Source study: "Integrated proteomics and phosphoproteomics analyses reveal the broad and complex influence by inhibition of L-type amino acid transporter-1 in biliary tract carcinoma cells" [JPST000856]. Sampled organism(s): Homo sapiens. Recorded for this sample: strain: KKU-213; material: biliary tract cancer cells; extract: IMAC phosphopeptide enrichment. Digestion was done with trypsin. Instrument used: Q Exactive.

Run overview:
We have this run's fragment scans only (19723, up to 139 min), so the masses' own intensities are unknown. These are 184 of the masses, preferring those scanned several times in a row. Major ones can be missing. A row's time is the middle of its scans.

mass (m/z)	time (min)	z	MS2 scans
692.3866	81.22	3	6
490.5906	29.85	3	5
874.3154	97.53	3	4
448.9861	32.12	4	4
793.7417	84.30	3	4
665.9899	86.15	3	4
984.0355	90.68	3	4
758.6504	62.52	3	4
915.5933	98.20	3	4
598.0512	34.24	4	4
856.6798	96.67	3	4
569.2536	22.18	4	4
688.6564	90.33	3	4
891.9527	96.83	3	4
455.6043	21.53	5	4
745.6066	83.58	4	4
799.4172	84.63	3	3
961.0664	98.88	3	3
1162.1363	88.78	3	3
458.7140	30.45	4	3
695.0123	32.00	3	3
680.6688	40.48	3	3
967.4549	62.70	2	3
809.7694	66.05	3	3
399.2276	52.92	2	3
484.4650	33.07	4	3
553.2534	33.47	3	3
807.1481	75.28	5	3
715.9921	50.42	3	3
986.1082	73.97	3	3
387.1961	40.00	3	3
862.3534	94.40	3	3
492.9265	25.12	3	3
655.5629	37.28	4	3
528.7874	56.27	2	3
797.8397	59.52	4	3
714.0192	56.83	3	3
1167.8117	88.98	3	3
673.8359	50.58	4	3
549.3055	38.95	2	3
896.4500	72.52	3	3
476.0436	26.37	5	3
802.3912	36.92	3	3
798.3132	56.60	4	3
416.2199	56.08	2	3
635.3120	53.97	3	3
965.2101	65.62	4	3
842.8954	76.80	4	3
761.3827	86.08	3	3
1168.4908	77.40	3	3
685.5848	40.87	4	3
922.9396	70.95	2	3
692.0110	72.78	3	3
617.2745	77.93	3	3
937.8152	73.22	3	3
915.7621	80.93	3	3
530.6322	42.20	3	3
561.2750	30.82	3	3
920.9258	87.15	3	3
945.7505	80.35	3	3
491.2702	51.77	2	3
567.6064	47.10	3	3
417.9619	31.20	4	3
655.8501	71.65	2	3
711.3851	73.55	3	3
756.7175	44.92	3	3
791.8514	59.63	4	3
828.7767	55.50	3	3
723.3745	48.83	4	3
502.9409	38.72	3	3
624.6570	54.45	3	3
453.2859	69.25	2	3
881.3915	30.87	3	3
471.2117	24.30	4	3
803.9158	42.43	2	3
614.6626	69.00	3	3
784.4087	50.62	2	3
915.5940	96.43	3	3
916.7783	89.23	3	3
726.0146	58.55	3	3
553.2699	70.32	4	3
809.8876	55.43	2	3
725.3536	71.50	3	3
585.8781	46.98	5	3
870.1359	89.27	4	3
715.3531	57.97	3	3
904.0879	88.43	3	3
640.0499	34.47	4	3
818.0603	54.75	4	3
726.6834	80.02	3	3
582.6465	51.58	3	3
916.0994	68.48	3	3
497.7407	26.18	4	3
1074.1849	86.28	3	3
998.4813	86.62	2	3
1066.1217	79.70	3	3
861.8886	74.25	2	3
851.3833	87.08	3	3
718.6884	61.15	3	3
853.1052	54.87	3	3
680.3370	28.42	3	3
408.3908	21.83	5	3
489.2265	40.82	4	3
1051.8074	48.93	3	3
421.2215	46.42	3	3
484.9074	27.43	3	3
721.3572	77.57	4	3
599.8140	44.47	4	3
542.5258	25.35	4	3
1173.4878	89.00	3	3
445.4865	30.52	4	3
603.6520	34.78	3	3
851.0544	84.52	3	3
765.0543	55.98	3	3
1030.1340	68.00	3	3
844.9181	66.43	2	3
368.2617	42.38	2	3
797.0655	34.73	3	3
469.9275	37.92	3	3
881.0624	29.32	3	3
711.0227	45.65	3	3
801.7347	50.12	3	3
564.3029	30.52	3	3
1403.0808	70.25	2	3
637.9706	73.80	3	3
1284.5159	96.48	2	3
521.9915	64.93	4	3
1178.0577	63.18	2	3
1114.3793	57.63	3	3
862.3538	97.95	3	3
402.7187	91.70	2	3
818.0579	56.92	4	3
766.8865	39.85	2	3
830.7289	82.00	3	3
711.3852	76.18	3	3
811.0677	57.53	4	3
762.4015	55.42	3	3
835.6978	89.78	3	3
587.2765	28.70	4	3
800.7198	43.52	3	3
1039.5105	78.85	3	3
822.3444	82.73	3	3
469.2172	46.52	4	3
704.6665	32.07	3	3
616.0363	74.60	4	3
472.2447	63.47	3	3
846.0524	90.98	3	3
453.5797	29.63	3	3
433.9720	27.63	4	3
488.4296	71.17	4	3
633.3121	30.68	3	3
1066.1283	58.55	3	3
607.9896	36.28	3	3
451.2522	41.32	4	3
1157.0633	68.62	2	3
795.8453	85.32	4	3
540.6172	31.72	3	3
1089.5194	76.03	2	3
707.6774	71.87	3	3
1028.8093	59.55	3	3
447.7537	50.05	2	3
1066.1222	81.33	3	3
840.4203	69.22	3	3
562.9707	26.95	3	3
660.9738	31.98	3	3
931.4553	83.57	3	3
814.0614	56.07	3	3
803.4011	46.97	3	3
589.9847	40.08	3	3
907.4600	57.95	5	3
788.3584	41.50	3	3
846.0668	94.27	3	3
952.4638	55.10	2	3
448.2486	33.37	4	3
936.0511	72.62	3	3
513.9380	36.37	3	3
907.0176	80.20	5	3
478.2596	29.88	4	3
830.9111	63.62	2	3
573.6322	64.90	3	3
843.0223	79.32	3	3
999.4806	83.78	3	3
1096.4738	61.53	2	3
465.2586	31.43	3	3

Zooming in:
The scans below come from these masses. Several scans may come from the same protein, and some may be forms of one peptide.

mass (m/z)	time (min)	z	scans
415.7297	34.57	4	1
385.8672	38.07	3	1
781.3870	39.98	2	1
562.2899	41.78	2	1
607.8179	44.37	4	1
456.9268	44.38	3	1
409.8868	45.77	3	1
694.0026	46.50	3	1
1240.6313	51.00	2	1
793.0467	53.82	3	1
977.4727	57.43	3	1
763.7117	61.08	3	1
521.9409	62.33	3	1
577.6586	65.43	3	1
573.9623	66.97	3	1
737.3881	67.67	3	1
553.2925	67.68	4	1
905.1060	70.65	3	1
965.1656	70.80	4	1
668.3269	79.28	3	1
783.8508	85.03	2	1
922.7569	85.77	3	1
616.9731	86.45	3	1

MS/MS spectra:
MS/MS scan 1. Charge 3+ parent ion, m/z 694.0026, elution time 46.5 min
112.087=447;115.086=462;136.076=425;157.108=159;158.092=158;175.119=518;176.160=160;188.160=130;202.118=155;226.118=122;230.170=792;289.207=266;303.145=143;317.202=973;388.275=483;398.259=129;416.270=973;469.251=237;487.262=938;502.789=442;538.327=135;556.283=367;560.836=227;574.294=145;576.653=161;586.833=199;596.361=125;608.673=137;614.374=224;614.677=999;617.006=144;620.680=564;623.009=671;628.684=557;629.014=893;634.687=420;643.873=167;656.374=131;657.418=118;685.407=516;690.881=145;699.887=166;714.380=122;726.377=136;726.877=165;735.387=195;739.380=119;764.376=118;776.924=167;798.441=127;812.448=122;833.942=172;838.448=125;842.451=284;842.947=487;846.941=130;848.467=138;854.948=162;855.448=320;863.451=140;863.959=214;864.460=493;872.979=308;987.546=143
Best candidate: [TMT6plex]-SVPTAYRVS[Phospho]RS[Phospho]PGASR
Reliability: near certain
Runners-up: none found
From: Splicing factor, suppressor of white-apricot homolog (SFSWAP, Q12872)
Fragment annotation:
m/z 112.087: immonium R-NH3
m/z 136.076: immonium Y
m/z 157.108: y1-H2O
m/z 158.092: y1-NH3
m/z 175.119: y1
m/z 226.118: PGA internal
m/z 230.170: intact tag
m/z 289.207: a1
m/z 317.202: b1
m/z 388.275: a2
m/z 398.259: b2-H2O
m/z 416.270: b2
m/z 469.251: y5-H2O
m/z 487.262: y5
m/z 502.789: b7^2
m/z 556.283: y6-H3PO4
m/z 586.833: b9-H3PO4^2
m/z 596.361: b4-H2O
m/z 614.374: b4
m/z 685.407: b5
m/z 848.467: b6
m/z 987.546: b7-NH3

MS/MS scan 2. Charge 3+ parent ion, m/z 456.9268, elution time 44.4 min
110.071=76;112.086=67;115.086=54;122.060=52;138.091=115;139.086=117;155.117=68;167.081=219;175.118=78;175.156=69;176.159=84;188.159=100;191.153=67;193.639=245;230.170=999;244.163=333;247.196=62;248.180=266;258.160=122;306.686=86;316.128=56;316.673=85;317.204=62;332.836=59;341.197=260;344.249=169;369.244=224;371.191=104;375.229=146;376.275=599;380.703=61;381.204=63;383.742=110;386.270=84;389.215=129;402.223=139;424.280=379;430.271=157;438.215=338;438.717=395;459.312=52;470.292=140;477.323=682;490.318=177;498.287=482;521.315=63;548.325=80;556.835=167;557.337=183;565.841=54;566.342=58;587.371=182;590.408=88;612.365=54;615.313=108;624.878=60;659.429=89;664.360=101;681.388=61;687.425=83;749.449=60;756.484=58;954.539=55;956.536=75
Best candidate: [TMT6plex]-REPS[Phospho]ITK[TMT6plex]
Reliability: near certain
Runners-up: none found
From: Probable fibrosin-1 (FBRS, Q9HAH7)
Fragment annotation:
m/z 112.086: immonium R-NH3
m/z 193.639: b1^2
m/z 230.170: intact tag
m/z 258.160: b2^2
m/z 306.686: b3^2
m/z 341.197: b4-H3PO4^2
m/z 376.275: y1
m/z 386.270: b1
m/z 438.215: b5-NH3^2
m/z 459.312: y2-H2O
m/z 477.323: y2
m/z 498.287: b2-NH3
m/z 590.408: y3
m/z 612.365: b3
m/z 659.429: y4-H3PO4
m/z 681.388: b4-H3PO4
m/z 756.484: y5-H3PO4

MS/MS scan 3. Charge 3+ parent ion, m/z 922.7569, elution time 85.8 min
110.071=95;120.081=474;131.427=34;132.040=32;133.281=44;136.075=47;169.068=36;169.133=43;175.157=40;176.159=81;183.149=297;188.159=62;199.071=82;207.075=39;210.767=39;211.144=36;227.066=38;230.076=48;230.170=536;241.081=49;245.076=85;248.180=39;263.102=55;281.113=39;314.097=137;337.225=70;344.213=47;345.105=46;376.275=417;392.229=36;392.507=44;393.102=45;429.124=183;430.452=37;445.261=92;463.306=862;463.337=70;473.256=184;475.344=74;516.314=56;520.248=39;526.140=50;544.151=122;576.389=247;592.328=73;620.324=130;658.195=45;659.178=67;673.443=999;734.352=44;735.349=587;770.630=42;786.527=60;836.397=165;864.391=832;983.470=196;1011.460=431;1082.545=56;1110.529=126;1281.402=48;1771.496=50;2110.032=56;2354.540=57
Best candidate: [TMT6plex]-GGEFDEFVNDDT[Phospho]DDDLPISK[TMT6plex]
Reliability: near certain
Runners-up: none found
From: RNA polymerase-associated protein CTR9 homolog (CTR9, Q6PD62)
Fragment annotation:
m/z 120.081: immonium F
m/z 183.149: LP-CO internal
m/z 211.144: LP internal
m/z 227.066: DE-H2O internal
m/z 230.076: ND internal
m/z 230.170: intact tag
m/z 245.076: DE internal
m/z 263.102: FD internal
m/z 337.225: y4^2
m/z 344.213: b2
m/z 345.105: NDD internal
m/z 376.275: y1
m/z 445.261: a3
m/z 463.306: y2
m/z 473.256: b3
m/z 576.389: y3
m/z 592.328: a4
m/z 620.324: b4
m/z 673.443: y4
m/z 735.349: b5
m/z 786.527: y5
m/z 836.397: a6
m/z 864.391: b6
m/z 983.470: a7
m/z 1011.460: b7
m/z 1110.529: b8

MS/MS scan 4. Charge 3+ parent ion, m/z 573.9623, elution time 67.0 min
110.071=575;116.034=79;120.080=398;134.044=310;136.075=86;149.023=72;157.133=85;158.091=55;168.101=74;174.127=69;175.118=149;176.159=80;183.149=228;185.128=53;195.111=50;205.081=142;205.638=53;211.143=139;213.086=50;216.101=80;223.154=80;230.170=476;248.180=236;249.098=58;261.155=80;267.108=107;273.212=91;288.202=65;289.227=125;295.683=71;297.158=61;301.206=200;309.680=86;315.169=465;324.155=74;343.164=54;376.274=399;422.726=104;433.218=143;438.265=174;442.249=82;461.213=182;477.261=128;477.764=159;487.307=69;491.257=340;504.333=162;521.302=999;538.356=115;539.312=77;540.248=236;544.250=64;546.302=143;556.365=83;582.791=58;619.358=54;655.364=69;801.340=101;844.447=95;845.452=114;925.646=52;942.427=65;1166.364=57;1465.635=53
Best candidate: unassigned

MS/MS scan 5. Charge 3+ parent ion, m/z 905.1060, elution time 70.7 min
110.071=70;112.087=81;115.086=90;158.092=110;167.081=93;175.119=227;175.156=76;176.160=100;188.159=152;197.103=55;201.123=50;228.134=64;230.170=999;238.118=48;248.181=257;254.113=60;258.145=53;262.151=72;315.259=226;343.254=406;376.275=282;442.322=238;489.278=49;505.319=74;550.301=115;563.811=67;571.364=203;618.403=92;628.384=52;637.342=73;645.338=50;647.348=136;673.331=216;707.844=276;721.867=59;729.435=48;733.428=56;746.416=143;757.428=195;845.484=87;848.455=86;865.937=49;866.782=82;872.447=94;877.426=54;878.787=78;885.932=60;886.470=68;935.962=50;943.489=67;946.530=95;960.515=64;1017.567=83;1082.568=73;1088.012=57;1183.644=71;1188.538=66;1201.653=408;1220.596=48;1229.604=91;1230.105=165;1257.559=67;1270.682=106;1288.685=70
Best candidate: [TMT6plex]-LVEGEEGRMDS[Phospho]PSATVVSAVQSR
Reliability: near certain
Runners-up: none found
From: Keratin, type II cytoskeletal 80 (KRT80, Q6KB66) (or a close relative), a common contaminant
Fragment annotation:
m/z 112.087: immonium R-NH3
m/z 158.092: y1-NH3
m/z 175.119: y1
m/z 201.123: TV internal
m/z 228.134: VQ internal
m/z 230.170: intact tag
m/z 258.145: VSA internal
m/z 262.151: y2
m/z 315.259: a1
m/z 343.254: b1
m/z 442.322: b2
m/z 489.278: y4
m/z 550.301: b8^2
m/z 571.364: b3
m/z 628.384: b4
m/z 647.348: y6
m/z 673.331: b10^2
m/z 707.844: b11-H3PO4^2
m/z 729.435: a5
m/z 746.416: y7
m/z 757.428: b5
m/z 845.484: y8
m/z 872.447: parent-H3PO4^3
m/z 885.932: b15-H3PO4^2
m/z 886.470: b6
m/z 943.489: b7
m/z 946.530: y9
m/z 1017.567: y10
m/z 1082.568: b8-NH3
m/z 1183.644: y12-H2O
m/z 1201.653: y12
m/z 1270.682: y13-H3PO4

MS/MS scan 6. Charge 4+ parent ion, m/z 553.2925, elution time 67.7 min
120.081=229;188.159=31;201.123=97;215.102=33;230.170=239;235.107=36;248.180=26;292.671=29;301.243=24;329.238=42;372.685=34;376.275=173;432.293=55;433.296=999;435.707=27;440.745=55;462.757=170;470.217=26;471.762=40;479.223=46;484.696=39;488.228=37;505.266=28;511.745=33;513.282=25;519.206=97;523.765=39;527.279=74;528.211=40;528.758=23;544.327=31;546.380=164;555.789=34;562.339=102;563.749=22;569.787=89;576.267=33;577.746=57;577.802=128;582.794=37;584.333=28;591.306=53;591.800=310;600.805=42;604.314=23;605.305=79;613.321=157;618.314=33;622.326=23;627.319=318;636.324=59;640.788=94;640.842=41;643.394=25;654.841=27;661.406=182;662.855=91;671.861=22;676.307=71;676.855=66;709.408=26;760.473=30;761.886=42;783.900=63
Best candidate: [TMT6plex]-VTS[Phospho]RGPDEEAVVDLGK[TMT6plex]
Reliability: toss-up
Runners-up: [TMT6plex]-VT[Phospho]SRGPDEEAVVDLGK[TMT6plex] - toss-up
The site of the modification is ambiguous.
From: a variant or close relative of Sodium bicarbonate cotransporter 3 (SLC4A7, Q9Y6M7)
Fragment annotation under the best match:
m/z 215.102: VD internal
m/z 230.170: intact tag
m/z 301.243: a1
m/z 329.238: b1
m/z 376.275: y1
m/z 433.296: y2
m/z 462.757: b7-H3PO4^2
m/z 511.745: b7^2
m/z 527.279: b8-H3PO4^2
m/z 546.380: y3
m/z 576.267: b8^2
m/z 591.800: b9-H3PO4^2
m/z 627.319: b10-H3PO4^2
m/z 640.788: b9^2
m/z 643.394: y4-H2O
m/z 661.406: y4
m/z 676.307: b10^2
m/z 676.855: b11-H3PO4^2
m/z 760.473: y5
m/z 783.900: b13-H3PO4^2

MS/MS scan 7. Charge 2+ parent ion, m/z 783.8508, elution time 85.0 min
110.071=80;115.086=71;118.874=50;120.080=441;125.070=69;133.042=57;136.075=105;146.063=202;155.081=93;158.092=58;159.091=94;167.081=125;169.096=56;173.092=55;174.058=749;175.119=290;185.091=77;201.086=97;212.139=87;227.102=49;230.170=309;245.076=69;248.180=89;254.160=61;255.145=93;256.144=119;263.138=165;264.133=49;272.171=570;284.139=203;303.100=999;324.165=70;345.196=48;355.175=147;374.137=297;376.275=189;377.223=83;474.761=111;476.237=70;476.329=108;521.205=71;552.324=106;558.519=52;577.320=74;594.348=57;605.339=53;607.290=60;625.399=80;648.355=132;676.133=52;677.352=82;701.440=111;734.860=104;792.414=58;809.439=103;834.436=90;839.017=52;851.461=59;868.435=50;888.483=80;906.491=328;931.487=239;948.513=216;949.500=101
Best candidate: [Acetyl]-MEAFPWAPRS[Phospho]PR
Reliability: near certain
Runners-up: none found
From: Nanos homolog 1 (NANOS1, Q8WY41)
Fragment annotation:
m/z 120.080: immonium F
m/z 146.063: a1
m/z 158.092: y1-NH3
m/z 159.091: immonium W
m/z 169.096: AP internal
m/z 173.092: EA-CO internal
m/z 174.058: b1
m/z 175.119: y1
m/z 201.086: EA internal
m/z 254.160: y2-H2O
m/z 255.145: y2-NH3
m/z 256.144: PW-CO internal
m/z 272.171: y2
m/z 284.139: PW internal
m/z 303.100: b2
m/z 355.175: PWA internal
m/z 374.137: b3
m/z 474.761: y8-H3PO4^2
m/z 521.205: b4
m/z 594.348: y5-H3PO4
m/z 734.860: parent-H3PO4^2
m/z 851.461: y7-H3PO4
m/z 948.513: y8-H3PO4

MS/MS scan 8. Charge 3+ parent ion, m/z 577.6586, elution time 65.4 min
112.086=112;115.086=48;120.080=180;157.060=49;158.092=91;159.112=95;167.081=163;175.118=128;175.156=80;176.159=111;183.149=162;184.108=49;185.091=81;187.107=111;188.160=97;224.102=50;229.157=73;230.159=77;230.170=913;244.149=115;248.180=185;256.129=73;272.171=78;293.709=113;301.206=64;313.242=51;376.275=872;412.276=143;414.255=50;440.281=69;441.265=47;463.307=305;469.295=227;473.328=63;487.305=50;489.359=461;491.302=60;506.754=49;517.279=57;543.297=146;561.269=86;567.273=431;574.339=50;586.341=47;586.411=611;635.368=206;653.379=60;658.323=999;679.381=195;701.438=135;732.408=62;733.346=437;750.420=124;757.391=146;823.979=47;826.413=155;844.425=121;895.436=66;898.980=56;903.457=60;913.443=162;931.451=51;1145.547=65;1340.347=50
Best candidate: [TMT6plex]-PSEDVSSVDPLK[TMT6plex]
Reliability: near certain
Runners-up: none found
From: HCLS1-binding protein 3 (HS1BP3, Q53T59)
Fragment annotation:
m/z 230.170: intact tag
m/z 293.709: y3^2
m/z 376.275: y1
m/z 414.255: b2
m/z 489.359: y2
m/z 543.297: b3
m/z 586.411: y3
m/z 658.323: b4
m/z 701.438: y4
m/z 757.391: b5
m/z 826.413: b6-H2O
m/z 844.425: b6
m/z 903.457: a7
m/z 913.443: b7-H2O
m/z 931.451: b7
m/z 1145.547: b9

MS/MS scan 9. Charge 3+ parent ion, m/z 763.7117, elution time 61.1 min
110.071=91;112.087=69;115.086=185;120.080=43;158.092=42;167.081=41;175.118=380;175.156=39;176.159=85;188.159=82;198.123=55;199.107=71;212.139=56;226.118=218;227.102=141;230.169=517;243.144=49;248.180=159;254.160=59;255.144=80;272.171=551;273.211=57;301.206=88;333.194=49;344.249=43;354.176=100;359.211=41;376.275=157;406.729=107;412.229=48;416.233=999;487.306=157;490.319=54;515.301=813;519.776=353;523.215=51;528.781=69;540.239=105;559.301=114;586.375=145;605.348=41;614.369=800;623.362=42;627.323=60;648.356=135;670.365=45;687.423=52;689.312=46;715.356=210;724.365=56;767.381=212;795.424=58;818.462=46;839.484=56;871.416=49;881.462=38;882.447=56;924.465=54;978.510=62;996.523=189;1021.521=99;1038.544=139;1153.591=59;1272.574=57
Best candidate: [TMT6plex]-ADVVPQQADPEFPRAS[Phospho]PR
Reliability: near certain
Runners-up: none found
From: Calmodulin-regulated spectrin-associated protein 1 (CAMSAP1, Q5T5Y3)
Fragment annotation:
m/z 112.087: immonium R-NH3
m/z 120.080: immonium F
m/z 158.092: y1-NH3
m/z 175.118: y1
m/z 198.123: PQ-CO internal
m/z 199.107: PE-CO internal
m/z 226.118: PQ internal
m/z 227.102: PE internal
m/z 230.169: intact tag
m/z 254.160: y2-H2O
m/z 255.144: y2-NH3
m/z 272.171: y2
m/z 273.211: a1
m/z 301.206: b1
m/z 333.194: y6-H3PO4^2
m/z 354.176: PQQ internal
m/z 406.729: y7-H3PO4^2
m/z 412.229: y4-H3PO4
m/z 416.233: b2
m/z 487.306: a3
m/z 515.301: b3
m/z 519.776: y9-H3PO4^2
m/z 540.239: PQQAD internal
m/z 586.375: a4
m/z 614.369: b4
m/z 627.323: PEFPR internal
m/z 839.484: b6
m/z 881.462: b14-H2O^2
m/z 1038.544: y9-H3PO4
m/z 1153.591: b9

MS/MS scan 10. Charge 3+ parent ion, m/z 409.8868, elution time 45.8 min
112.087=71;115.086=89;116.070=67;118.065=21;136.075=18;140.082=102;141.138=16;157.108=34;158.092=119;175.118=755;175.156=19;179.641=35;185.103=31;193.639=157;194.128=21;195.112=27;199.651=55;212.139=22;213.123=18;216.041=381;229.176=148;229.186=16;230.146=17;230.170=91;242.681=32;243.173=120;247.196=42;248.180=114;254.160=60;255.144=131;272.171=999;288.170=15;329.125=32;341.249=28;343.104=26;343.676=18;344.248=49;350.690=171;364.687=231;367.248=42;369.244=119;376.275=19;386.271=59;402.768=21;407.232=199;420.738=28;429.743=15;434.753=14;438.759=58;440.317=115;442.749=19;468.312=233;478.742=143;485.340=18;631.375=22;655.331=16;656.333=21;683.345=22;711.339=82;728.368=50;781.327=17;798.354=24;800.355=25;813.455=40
Best candidate: [TMT6plex]-RVY[Phospho]IDPR
Reliability: near certain
Runners-up: none found
From: Isoform 3 of Nectin-3 (NECTIN3, Q9NQS3-3)
Fragment annotation:
m/z 112.087: immonium R-NH3
m/z 136.075: immonium Y
m/z 157.108: y1-H2O
m/z 158.092: y1-NH3
m/z 175.118: y1
m/z 193.639: b1^2
m/z 216.041: immonium Y(ph)
m/z 230.170: intact tag
m/z 243.173: b2^2
m/z 254.160: y2-H2O
m/z 255.144: y2-NH3
m/z 272.171: y2
m/z 343.104: VY[Phospho] internal
m/z 364.687: b3^2
m/z 386.271: b1
m/z 468.312: b2-NH3
m/z 478.742: b5^2
m/z 485.340: b2
m/z 711.339: b3-NH3
m/z 728.368: b3

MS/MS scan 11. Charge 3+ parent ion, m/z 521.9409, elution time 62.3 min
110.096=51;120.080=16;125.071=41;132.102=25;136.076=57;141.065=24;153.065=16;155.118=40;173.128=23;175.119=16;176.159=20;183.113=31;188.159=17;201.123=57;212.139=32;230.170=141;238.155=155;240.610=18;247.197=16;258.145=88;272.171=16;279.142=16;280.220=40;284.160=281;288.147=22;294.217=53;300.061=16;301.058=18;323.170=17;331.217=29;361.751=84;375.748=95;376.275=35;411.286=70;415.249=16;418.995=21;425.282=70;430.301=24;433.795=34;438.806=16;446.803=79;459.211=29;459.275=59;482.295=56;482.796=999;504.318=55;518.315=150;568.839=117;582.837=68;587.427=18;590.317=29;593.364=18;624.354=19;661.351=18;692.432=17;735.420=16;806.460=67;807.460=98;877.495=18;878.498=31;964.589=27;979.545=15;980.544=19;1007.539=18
Best candidate: [TMT6plex]-K[TMT6plex]YVDAET[Phospho]SL
Reliability: likely
Runners-up: [TMT6plex]-K[TMT6plex]YVDAETS[Phospho]L - long shot
The site of the modification is ambiguous.
From: Sodium bicarbonate cotransporter 3 (SLC4A7, Q9Y6M7)
Fragment annotation under the best match:
m/z 132.102: y1
m/z 136.076: immonium Y
m/z 201.123: y2-H2O
m/z 230.170: intact tag
m/z 294.217: b1^2
m/z 375.748: b2^2
m/z 425.282: b3^2
m/z 482.796: b4^2
m/z 518.315: b5^2
m/z 582.837: b6^2
m/z 587.427: b1
m/z 624.354: b7-H3PO4^2
m/z 964.589: b4

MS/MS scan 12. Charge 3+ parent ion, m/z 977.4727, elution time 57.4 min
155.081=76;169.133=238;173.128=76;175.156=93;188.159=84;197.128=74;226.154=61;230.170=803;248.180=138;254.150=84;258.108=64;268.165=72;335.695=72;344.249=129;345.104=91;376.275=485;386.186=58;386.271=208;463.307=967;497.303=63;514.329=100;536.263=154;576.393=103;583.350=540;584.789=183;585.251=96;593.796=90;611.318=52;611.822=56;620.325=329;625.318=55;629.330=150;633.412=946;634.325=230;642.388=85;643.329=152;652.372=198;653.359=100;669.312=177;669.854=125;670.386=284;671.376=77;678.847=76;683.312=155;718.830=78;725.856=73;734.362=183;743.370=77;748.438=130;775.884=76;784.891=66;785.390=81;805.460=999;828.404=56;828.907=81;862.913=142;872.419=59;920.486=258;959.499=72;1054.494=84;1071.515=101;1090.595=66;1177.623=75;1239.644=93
Best candidate: [TMT6plex]-RQSS[Phospho]PSC[Carbamidomethyl]GPVAETSSIGNGDGISK[TMT6plex] as its M+1 isotope
Reliability: toss-up
Runners-up: [TMT6plex]-RQS[Phospho]SPSC[Carbamidomethyl]GPVAETSSIGNGDGISK[TMT6plex] as its M+1 isotope - long shot
The site of the modification is ambiguous.
From: Mitogen-activated protein kinase kinase kinase kinase 5 (MAP4K5, Q9Y4K4)
Fragment annotation under the best match:
m/z 155.081: GP internal
m/z 169.133: PV-CO internal
m/z 197.128: PV internal
m/z 230.170: intact tag
m/z 254.150: GPV internal
m/z 268.165: PVA internal
m/z 335.695: b4-H3PO4^2
m/z 376.275: y1
m/z 386.271: b1
m/z 463.307: y2
m/z 497.303: b2-NH3
m/z 514.329: b2
m/z 536.263: b8-H3PO4^2
m/z 576.393: y3
m/z 583.350: b3-H2O
m/z 584.789: b9-H3PO4^2
m/z 585.251: b8^2
m/z 633.412: y4
m/z 634.325: b10-H3PO4^2
m/z 670.386: b4-H3PO4
m/z 683.312: b10^2
m/z 718.830: b11^2
m/z 734.362: b12-H3PO4^2
m/z 748.438: y5
m/z 784.891: b13-H3PO4^2
m/z 785.390: b13-H3PO4^2+i
m/z 805.460: y6
m/z 828.404: b14-H3PO4^2
m/z 828.907: b14-H3PO4^2+i
m/z 959.499: y8-NH3
m/z 1071.515: b8-H3PO4

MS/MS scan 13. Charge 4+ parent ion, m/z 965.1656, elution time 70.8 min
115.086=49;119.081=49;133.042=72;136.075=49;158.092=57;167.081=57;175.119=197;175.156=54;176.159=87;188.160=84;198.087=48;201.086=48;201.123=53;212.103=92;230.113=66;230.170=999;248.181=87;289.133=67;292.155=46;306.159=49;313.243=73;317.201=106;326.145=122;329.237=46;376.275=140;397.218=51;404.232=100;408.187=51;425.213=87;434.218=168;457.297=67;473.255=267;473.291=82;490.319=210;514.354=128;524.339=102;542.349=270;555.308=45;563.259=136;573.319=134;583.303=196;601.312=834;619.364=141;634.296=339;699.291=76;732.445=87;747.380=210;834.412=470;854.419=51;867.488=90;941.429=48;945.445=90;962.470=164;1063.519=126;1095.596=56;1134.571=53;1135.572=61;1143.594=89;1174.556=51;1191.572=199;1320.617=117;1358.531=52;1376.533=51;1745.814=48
Best candidate: [TMT6plex]-SSS[Phospho]QPS[Phospho]SC[Carbamidomethyl]C[Carbamidomethyl]SDPSK[TMT6plex]PGGNVEGATQSLAEQMR
Reliability: long shot
Runners-up: [TMT6plex]-SSS[Phospho]QPSS[Phospho]C[Carbamidomethyl]C[Carbamidomethyl]SDPSK[TMT6plex]PGGNVEGATQSLAEQMR - long shot; [TMT6plex]-SSS[Phospho]QPSSC[Carbamidomethyl]C[Carbamidomethyl]S[Phospho]DPSK[TMT6plex]PGGNVEGATQSLAEQMR - long shot; [TMT6plex]-SSS[Phospho]QPSSC[Carbamidomethyl]C[Carbamidomethyl]SDPS[Phospho]K[TMT6plex]PGGNVEGATQSLAEQMR - long shot
The site of the modification is ambiguous.
From: Sequestosome-1 (SQSTM1, Q13501)
Fragment annotation under the best match:
m/z 133.042: immonium C(cam)
m/z 158.092: y1-NH3
m/z 175.119: y1
m/z 201.086: AE internal
m/z 201.123: SL internal
m/z 212.103: PGG internal
m/z 230.113: TQ internal
m/z 230.170: intact tag
m/z 289.133: y2-NH3
m/z 306.159: y2
m/z 317.201: b1
m/z 326.145: PGGN internal
m/z 404.232: b2
m/z 425.213: PGGNV internal
m/z 434.218: y3
m/z 473.255: b3-H3PO4
m/z 524.339: PSK[TMT6plex]-H2O internal
m/z 542.349: PSK[TMT6plex] internal
m/z 563.259: y4
m/z 601.312: b4-H3PO4
m/z 634.296: y5
m/z 699.291: b4
m/z 747.380: y6
m/z 834.412: y7
m/z 945.445: y8-NH3
m/z 962.470: y8
m/z 1063.519: y9
m/z 1143.594: y20^2
m/z 1174.556: y11-NH3
m/z 1191.572: y11
m/z 1320.617: y12

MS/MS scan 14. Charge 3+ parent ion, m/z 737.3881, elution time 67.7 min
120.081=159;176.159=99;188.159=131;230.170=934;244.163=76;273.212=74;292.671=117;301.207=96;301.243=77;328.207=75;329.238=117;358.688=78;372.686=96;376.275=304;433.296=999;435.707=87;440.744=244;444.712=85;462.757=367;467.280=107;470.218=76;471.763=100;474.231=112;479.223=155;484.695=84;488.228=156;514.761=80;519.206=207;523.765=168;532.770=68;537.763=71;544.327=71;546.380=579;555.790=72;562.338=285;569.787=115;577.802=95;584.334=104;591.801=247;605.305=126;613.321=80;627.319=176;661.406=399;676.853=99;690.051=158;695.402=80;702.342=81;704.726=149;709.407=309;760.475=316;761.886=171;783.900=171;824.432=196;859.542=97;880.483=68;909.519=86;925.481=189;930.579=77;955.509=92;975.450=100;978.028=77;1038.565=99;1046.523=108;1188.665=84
Best candidate: [TMT6plex]-VT[Phospho]SRGPDEEAVVDLGK[TMT6plex]
Reliability: toss-up
Runners-up: [TMT6plex]-VTS[Phospho]RGPDEEAVVDLGK[TMT6plex] - toss-up
The site of the modification is ambiguous.
From: a variant or close relative of Sodium bicarbonate cotransporter 3 (SLC4A7, Q9Y6M7)
Fragment annotation under the best match:
m/z 230.170: intact tag
m/z 301.243: a1
m/z 328.207: b4-H3PO4^2
m/z 329.238: b1
m/z 376.275: y1
m/z 433.296: y2
m/z 462.757: b7-H3PO4^2
m/z 546.380: y3
m/z 591.801: b9-H3PO4^2
m/z 627.319: b10-H3PO4^2
m/z 661.406: y4
m/z 676.853: b11-H3PO4^2
m/z 704.726: parent-H3PO4^3
m/z 760.475: y5
m/z 783.900: b13-H3PO4^2
m/z 859.542: y6
m/z 930.579: y7
m/z 1188.665: y9

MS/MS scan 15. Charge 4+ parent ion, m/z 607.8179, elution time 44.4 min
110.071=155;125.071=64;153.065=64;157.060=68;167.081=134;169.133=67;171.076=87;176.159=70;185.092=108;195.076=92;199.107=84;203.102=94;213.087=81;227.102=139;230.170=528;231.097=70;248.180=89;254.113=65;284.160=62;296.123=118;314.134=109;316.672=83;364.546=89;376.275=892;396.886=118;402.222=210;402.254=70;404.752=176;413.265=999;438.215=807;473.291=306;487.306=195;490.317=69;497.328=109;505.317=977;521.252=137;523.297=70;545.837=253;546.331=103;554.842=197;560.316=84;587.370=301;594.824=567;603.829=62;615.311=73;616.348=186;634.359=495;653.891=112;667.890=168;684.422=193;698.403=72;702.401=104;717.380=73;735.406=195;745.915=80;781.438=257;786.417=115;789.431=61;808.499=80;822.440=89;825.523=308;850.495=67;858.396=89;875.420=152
Best candidate: [TMT6plex]-RSRLT[Phospho]PVSPESSSTEEK[TMT6plex]
Reliability: very likely
Runners-up: [TMT6plex]-RS[Phospho]RLTPVSPESSSTEEK[TMT6plex] - long shot
The site of the modification is ambiguous.
From: Sequestosome-1 (SQSTM1, Q13501)
Fragment annotation under the best match:
m/z 167.081: SP-H2O internal
m/z 185.092: SP internal
m/z 199.107: PE-CO internal
m/z 203.102: TE-CO internal
m/z 213.087: TE-H2O internal
m/z 227.102: PE internal
m/z 230.170: intact tag
m/z 231.097: TE internal
m/z 284.160: PVS internal
m/z 296.123: SPE-H2O internal
m/z 314.134: SPE internal
m/z 376.275: y1
m/z 413.265: b5-H3PO4^2
m/z 487.306: y2-H2O
m/z 505.317: y2
m/z 554.842: b8-H3PO4^2
m/z 560.316: b7^2
m/z 594.824: b8-H2O^2
m/z 603.829: b8^2
m/z 616.348: y3-H2O
m/z 634.359: y3
m/z 667.890: b10-H3PO4^2
m/z 735.406: y4
m/z 822.440: y5
m/z 825.523: b5-H3PO4

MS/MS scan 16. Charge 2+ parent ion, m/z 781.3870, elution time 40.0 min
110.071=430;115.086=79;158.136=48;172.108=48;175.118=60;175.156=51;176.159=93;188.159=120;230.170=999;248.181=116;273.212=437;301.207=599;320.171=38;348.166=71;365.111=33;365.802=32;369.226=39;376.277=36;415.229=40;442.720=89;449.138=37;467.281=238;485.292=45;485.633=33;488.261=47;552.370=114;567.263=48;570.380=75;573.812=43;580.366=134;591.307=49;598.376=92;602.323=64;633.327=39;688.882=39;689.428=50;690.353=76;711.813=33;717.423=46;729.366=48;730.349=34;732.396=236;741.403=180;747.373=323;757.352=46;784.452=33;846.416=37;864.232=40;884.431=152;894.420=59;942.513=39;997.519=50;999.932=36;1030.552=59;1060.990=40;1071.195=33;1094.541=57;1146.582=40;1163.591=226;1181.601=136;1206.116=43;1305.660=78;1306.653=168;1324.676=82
Best candidate: unknown

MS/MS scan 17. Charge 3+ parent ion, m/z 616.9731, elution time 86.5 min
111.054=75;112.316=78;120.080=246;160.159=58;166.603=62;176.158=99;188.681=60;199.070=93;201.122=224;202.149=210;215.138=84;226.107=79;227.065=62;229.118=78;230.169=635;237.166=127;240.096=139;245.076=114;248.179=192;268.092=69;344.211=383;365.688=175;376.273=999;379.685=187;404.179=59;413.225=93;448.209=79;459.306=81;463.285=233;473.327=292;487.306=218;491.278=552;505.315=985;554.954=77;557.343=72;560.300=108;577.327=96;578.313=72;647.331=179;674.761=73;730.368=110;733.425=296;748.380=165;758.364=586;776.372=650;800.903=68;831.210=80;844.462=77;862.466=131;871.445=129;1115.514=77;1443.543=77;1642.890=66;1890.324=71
Best candidate: [TMT6plex]-NFSS[Phospho]EIEDLEK[TMT6plex]
Reliability: very likely
Runners-up: none found
From: Mesoderm induction early response protein 3 (MIER3, Q7Z3K6)
Fragment annotation:
m/z 120.080: immonium F
m/z 201.122: DL-CO internal
m/z 227.065: ED-H2O internal
m/z 229.118: DL internal
m/z 230.169: intact tag
m/z 245.076: ED internal
m/z 344.211: b1
m/z 376.273: y1
m/z 463.285: a2
m/z 487.306: y2-H2O
m/z 491.278: b2
m/z 505.315: y2
m/z 560.300: b3-H2O
m/z 578.313: b3
m/z 647.331: b4-H3PO4
m/z 733.425: y4
m/z 776.372: b5-H3PO4
m/z 844.462: y5-H2O
m/z 862.466: y5

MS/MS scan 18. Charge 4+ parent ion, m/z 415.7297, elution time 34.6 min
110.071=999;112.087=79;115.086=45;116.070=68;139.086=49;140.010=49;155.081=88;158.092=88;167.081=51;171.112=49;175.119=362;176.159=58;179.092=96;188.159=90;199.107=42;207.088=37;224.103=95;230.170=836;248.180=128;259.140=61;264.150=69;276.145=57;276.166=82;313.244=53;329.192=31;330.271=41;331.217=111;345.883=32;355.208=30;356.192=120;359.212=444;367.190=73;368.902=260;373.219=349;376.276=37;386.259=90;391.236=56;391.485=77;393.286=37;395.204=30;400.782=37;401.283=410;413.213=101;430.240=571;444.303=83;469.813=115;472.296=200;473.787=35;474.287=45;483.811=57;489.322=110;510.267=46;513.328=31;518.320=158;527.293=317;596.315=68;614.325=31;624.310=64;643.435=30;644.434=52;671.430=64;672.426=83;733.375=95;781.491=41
Best candidate: [TMT6plex]-EIK[TMT6plex]HS[Phospho]PGPTR
Reliability: near certain
Runners-up: none found
From: Optineurin (OPTN, Q96CV9)
Fragment annotation:
m/z 110.071: immonium H
m/z 112.087: immonium R-NH3
m/z 155.081: PG internal
m/z 158.092: y1-NH3
m/z 171.112: PT-CO internal
m/z 175.119: y1
m/z 199.107: PT internal
m/z 230.170: intact tag
m/z 259.140: y2-NH3
m/z 264.150: y5^2
m/z 276.166: y2
m/z 331.217: a1
m/z 355.208: y3-H2O
m/z 356.192: y3-NH3
m/z 359.212: b1
m/z 367.190: y7-H3PO4^2
m/z 373.219: y3
m/z 391.236: parent-H3PO4^4
m/z 391.485: parent-H3PO4^4+i
m/z 413.213: y4-NH3
m/z 430.240: y4
m/z 444.303: a2
m/z 472.296: b2
m/z 483.811: b4^2
m/z 510.267: y5-NH3
m/z 518.320: b5-H3PO4^2
m/z 527.293: y5
m/z 596.315: y6-H3PO4
m/z 733.375: y7-H3PO4

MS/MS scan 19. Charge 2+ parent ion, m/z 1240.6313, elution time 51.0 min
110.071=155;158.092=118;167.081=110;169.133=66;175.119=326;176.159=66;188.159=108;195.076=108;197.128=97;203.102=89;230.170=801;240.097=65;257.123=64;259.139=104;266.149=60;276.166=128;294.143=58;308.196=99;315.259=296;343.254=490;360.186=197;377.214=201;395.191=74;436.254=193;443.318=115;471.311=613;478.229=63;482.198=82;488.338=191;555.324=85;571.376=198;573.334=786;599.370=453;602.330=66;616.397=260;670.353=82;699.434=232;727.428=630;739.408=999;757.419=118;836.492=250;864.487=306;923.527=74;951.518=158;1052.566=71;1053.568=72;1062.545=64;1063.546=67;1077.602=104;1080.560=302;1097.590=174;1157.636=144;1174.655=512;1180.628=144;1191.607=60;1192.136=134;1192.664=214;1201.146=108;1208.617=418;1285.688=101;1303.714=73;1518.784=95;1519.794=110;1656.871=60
Best candidate: unknown

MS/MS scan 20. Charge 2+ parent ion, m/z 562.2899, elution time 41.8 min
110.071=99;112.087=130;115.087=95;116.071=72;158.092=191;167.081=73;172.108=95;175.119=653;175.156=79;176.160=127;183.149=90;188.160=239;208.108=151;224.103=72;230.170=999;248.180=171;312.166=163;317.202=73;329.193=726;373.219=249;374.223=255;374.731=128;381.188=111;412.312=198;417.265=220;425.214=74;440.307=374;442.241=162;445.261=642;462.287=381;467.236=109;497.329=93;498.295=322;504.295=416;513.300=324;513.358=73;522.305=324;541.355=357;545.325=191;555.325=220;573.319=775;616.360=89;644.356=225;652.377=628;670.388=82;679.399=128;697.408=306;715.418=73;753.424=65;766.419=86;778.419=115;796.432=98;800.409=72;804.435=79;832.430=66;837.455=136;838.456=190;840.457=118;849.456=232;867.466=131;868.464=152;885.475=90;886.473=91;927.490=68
Best candidate: [TMT6plex]-PLTSS[Phospho]PGR
Reliability: very likely
Runners-up: [TMT6plex]-PLTS[Phospho]SPGR - long shot
The site of the modification is ambiguous.
From: DNA replication licensing factor MCM2 (MCM2, P49736)
Fragment annotation under the best match:
m/z 112.087: immonium R-NH3
m/z 158.092: y1-NH3
m/z 175.119: y1
m/z 230.170: intact tag
m/z 312.166: y3-NH3
m/z 329.193: y3
m/z 412.312: a2
m/z 440.307: b2
m/z 513.300: parent-H3PO4^2
m/z 513.358: a3
m/z 541.355: b3
m/z 697.408: b5-H3PO4

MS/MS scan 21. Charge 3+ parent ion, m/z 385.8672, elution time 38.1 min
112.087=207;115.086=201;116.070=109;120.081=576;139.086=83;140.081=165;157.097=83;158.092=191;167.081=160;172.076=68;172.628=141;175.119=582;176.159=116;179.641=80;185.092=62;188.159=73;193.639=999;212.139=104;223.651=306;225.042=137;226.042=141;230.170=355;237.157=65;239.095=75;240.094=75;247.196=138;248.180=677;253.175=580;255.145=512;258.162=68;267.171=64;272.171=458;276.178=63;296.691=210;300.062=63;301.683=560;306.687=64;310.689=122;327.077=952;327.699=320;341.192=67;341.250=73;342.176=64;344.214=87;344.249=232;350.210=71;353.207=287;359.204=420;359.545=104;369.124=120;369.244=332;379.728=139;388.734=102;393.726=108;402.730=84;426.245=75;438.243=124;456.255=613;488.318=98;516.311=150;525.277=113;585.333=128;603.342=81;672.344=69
Best candidate: [TMT6plex]-RFS[Phospho]PSPR
Reliability: near certain
Runners-up: none found
From: SLAIN motif-containing protein 2 (SLAIN2, Q9P270)
Fragment annotation:
m/z 112.087: immonium R-NH3
m/z 120.081: immonium F
m/z 157.097: PS-CO internal
m/z 158.092: y1-NH3
m/z 167.081: PS-H2O internal
m/z 175.119: y1
m/z 185.092: PS internal
m/z 193.639: b1^2
m/z 230.170: intact tag
m/z 255.145: y2-NH3
m/z 267.171: b2^2
m/z 272.171: y2
m/z 301.683: b3-H3PO4^2
m/z 341.192: y3-H2O
m/z 342.176: y3-NH3
m/z 350.210: b4-H3PO4^2
m/z 353.207: parent-H3PO4^3
m/z 359.204: y3
m/z 393.726: b5-H3PO4^2
m/z 438.243: y4-H2O
m/z 456.255: y4
m/z 516.311: b2-NH3
m/z 525.277: y5-H3PO4
m/z 672.344: a3

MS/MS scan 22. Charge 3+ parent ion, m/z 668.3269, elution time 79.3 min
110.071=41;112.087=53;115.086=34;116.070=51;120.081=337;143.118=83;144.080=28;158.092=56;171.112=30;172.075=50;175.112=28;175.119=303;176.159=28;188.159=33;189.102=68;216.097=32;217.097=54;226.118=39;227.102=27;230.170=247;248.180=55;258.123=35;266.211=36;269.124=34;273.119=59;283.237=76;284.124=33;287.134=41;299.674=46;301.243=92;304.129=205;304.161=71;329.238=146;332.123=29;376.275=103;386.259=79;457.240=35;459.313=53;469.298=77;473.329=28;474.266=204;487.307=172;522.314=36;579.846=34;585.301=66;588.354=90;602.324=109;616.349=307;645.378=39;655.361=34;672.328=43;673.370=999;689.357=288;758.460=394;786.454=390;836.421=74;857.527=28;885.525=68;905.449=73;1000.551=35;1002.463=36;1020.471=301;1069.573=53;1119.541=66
Best candidate: [TMT6plex]-VGTEGLVDS[Phospho]FSQGLER
Reliability: near certain
Runners-up: none found
From: Serine/threonine-protein phosphatase 6 regulatory subunit 2 (PPP6R2, O75170)
Fragment annotation:
m/z 112.087: immonium R-NH3
m/z 120.081: immonium F
m/z 143.118: GL-CO internal
m/z 158.092: y1-NH3
m/z 171.112: GL internal
m/z 175.119: y1
m/z 216.097: SQ internal
m/z 230.170: intact tag
m/z 273.119: SQG internal
m/z 287.134: y2-NH3
m/z 301.243: a1
m/z 304.161: y2
m/z 329.238: b1
m/z 386.259: b2
m/z 457.240: y4-NH3
m/z 459.313: a3
m/z 469.298: b3-H2O
m/z 474.266: y4
m/z 487.307: b3
m/z 585.301: y5-NH3
m/z 588.354: a4
m/z 602.324: y5
m/z 616.349: b4
m/z 645.378: a5
m/z 655.361: b5-H2O
m/z 672.328: y6-NH3
m/z 673.370: b5
m/z 689.357: y6
m/z 758.460: a6
m/z 786.454: b6
m/z 836.421: y7
m/z 857.527: a7
m/z 885.525: b7
m/z 905.449: y8-H3PO4
m/z 1000.551: b8
m/z 1020.471: y9-H3PO4
m/z 1069.573: b9-H3PO4
m/z 1119.541: y10-H3PO4

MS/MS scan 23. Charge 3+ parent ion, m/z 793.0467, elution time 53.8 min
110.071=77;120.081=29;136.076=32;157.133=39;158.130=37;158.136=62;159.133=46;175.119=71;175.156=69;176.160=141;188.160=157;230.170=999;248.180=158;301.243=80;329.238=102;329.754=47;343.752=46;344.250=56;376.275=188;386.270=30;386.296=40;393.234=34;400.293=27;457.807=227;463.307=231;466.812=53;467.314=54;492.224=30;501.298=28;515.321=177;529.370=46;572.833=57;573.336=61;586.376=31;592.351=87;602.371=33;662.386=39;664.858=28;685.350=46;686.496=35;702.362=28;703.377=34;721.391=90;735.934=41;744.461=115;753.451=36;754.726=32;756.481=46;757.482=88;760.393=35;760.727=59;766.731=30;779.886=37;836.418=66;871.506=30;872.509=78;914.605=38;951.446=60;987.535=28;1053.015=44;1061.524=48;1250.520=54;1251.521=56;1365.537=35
Best candidate: [TMT6plex]-VK[TMT6plex]LDDDS[Phospho]DDDEESK[TMT6plex]
Reliability: near certain
Runners-up: none found
From: Splicing factor, suppressor of white-apricot homolog (SFSWAP, Q12872)
Fragment annotation:
m/z 230.170: intact tag
m/z 301.243: a1
m/z 329.238: b1
m/z 343.752: b2^2
m/z 376.275: y1
m/z 400.293: b3^2
m/z 457.807: b4^2
m/z 463.307: y2
m/z 515.321: b5^2
m/z 572.833: b6^2
m/z 573.336: b6^2+i
m/z 586.376: K[TMT6plex]LD internal
m/z 592.351: y3
m/z 664.858: b8-H3PO4^2
m/z 686.496: b2
m/z 703.377: y4-H2O
m/z 721.391: y4
m/z 760.393: parent-H3PO4^3
m/z 760.727: parent-H3PO4^3+i
m/z 779.886: b10-H3PO4^2
m/z 836.418: y5
m/z 914.605: b4
m/z 951.446: y6
m/z 1250.520: y9-H3PO4
m/z 1251.521: y9-H3PO4+i
m/z 1365.537: y10-H3PO4

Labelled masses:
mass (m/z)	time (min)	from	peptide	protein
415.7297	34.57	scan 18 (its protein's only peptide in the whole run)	[TMT6plex]-EIK[TMT6plex]HS[Phospho]PGPTR	OPTN (rests on one peptide)
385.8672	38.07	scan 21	[TMT6plex]-RFS[Phospho]PSPR	SLAIN2
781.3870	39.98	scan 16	no label	-
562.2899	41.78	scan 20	[TMT6plex]-PLTSS[Phospho]PGR (site uncertain)	MCM2
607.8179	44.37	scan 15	[TMT6plex]-RSRLT[Phospho]PVSPESSSTEEK[TMT6plex] (site uncertain)	SQSTM1
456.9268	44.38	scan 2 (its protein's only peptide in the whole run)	[TMT6plex]-REPS[Phospho]ITK[TMT6plex]	FBRS (rests on one peptide)
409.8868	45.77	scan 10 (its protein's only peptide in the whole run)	[TMT6plex]-RVY[Phospho]IDPR	NECTIN3 (rests on one peptide)
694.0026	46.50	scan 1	[TMT6plex]-SVPTAYRVS[Phospho]RS[Phospho]PGASR	SFSWAP
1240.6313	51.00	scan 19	no label	-
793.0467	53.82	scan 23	[TMT6plex]-VK[TMT6plex]LDDDS[Phospho]DDDEESK[TMT6plex]	SFSWAP
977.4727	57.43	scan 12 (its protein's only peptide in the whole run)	[TMT6plex]-RQSS[Phospho]PSC[Carbamidomethyl]GPVAETSSIGNGDGISK[TMT6plex] as its M+1 isotope (site uncertain)	MAP4K5 (rests on one peptide)
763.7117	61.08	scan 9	[TMT6plex]-ADVVPQQADPEFPRAS[Phospho]PR	CAMSAP1
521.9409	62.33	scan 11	[TMT6plex]-K[TMT6plex]YVDAET[Phospho]SL (site uncertain)	SLC4A7
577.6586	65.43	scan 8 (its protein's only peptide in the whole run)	[TMT6plex]-PSEDVSSVDPLK[TMT6plex]	HS1BP3 (rests on one peptide)
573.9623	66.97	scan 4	no label	-
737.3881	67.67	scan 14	[TMT6plex]-VT[Phospho]SRGPDEEAVVDLGK[TMT6plex] (site uncertain)	a variant or close relative of SLC4A7
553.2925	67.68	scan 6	[TMT6plex]-VTS[Phospho]RGPDEEAVVDLGK[TMT6plex] (site uncertain)	a variant or close relative of SLC4A7
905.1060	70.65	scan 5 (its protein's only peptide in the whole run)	[TMT6plex]-LVEGEEGRMDS[Phospho]PSATVVSAVQSR	KRT80 (or a close relative), a contaminant (rests on one peptide)
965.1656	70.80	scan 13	[TMT6plex]-SSS[Phospho]QPS[Phospho]SC[Carbamidomethyl]C[Carbamidomethyl]SDPSK[TMT6plex]PGGNVEGATQSLAEQMR (site uncertain)	SQSTM1
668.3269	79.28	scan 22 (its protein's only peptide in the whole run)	[TMT6plex]-VGTEGLVDS[Phospho]FSQGLER	PPP6R2 (rests on one peptide)
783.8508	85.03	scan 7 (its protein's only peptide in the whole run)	[Acetyl]-MEAFPWAPRS[Phospho]PR	NANOS1 (rests on one peptide)
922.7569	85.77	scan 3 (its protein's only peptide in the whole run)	[TMT6plex]-GGEFDEFVNDDT[Phospho]DDDLPISK[TMT6plex]	CTR9 (rests on one peptide)
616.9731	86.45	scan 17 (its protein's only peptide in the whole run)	[TMT6plex]-NFSS[Phospho]EIEDLEK[TMT6plex]	MIER3 (rests on one peptide)

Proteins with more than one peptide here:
- Scans 1 and 23: 2 peptides of Splicing factor, suppressor of white-apricot homolog (SFSWAP, Q12872). These scans cover residues 598-611 and 824-839 of its 951 residues.
- Scans 6, 11 and 14: 2 peptides of Sodium bicarbonate cotransporter 3 (SLC4A7, Q9Y6M7) or of its close relatives.
- Scans 13 and 15: 2 peptides of Sequestosome-1 (SQSTM1, Q13501). These scans cover residues 265-312 of its 440 residues.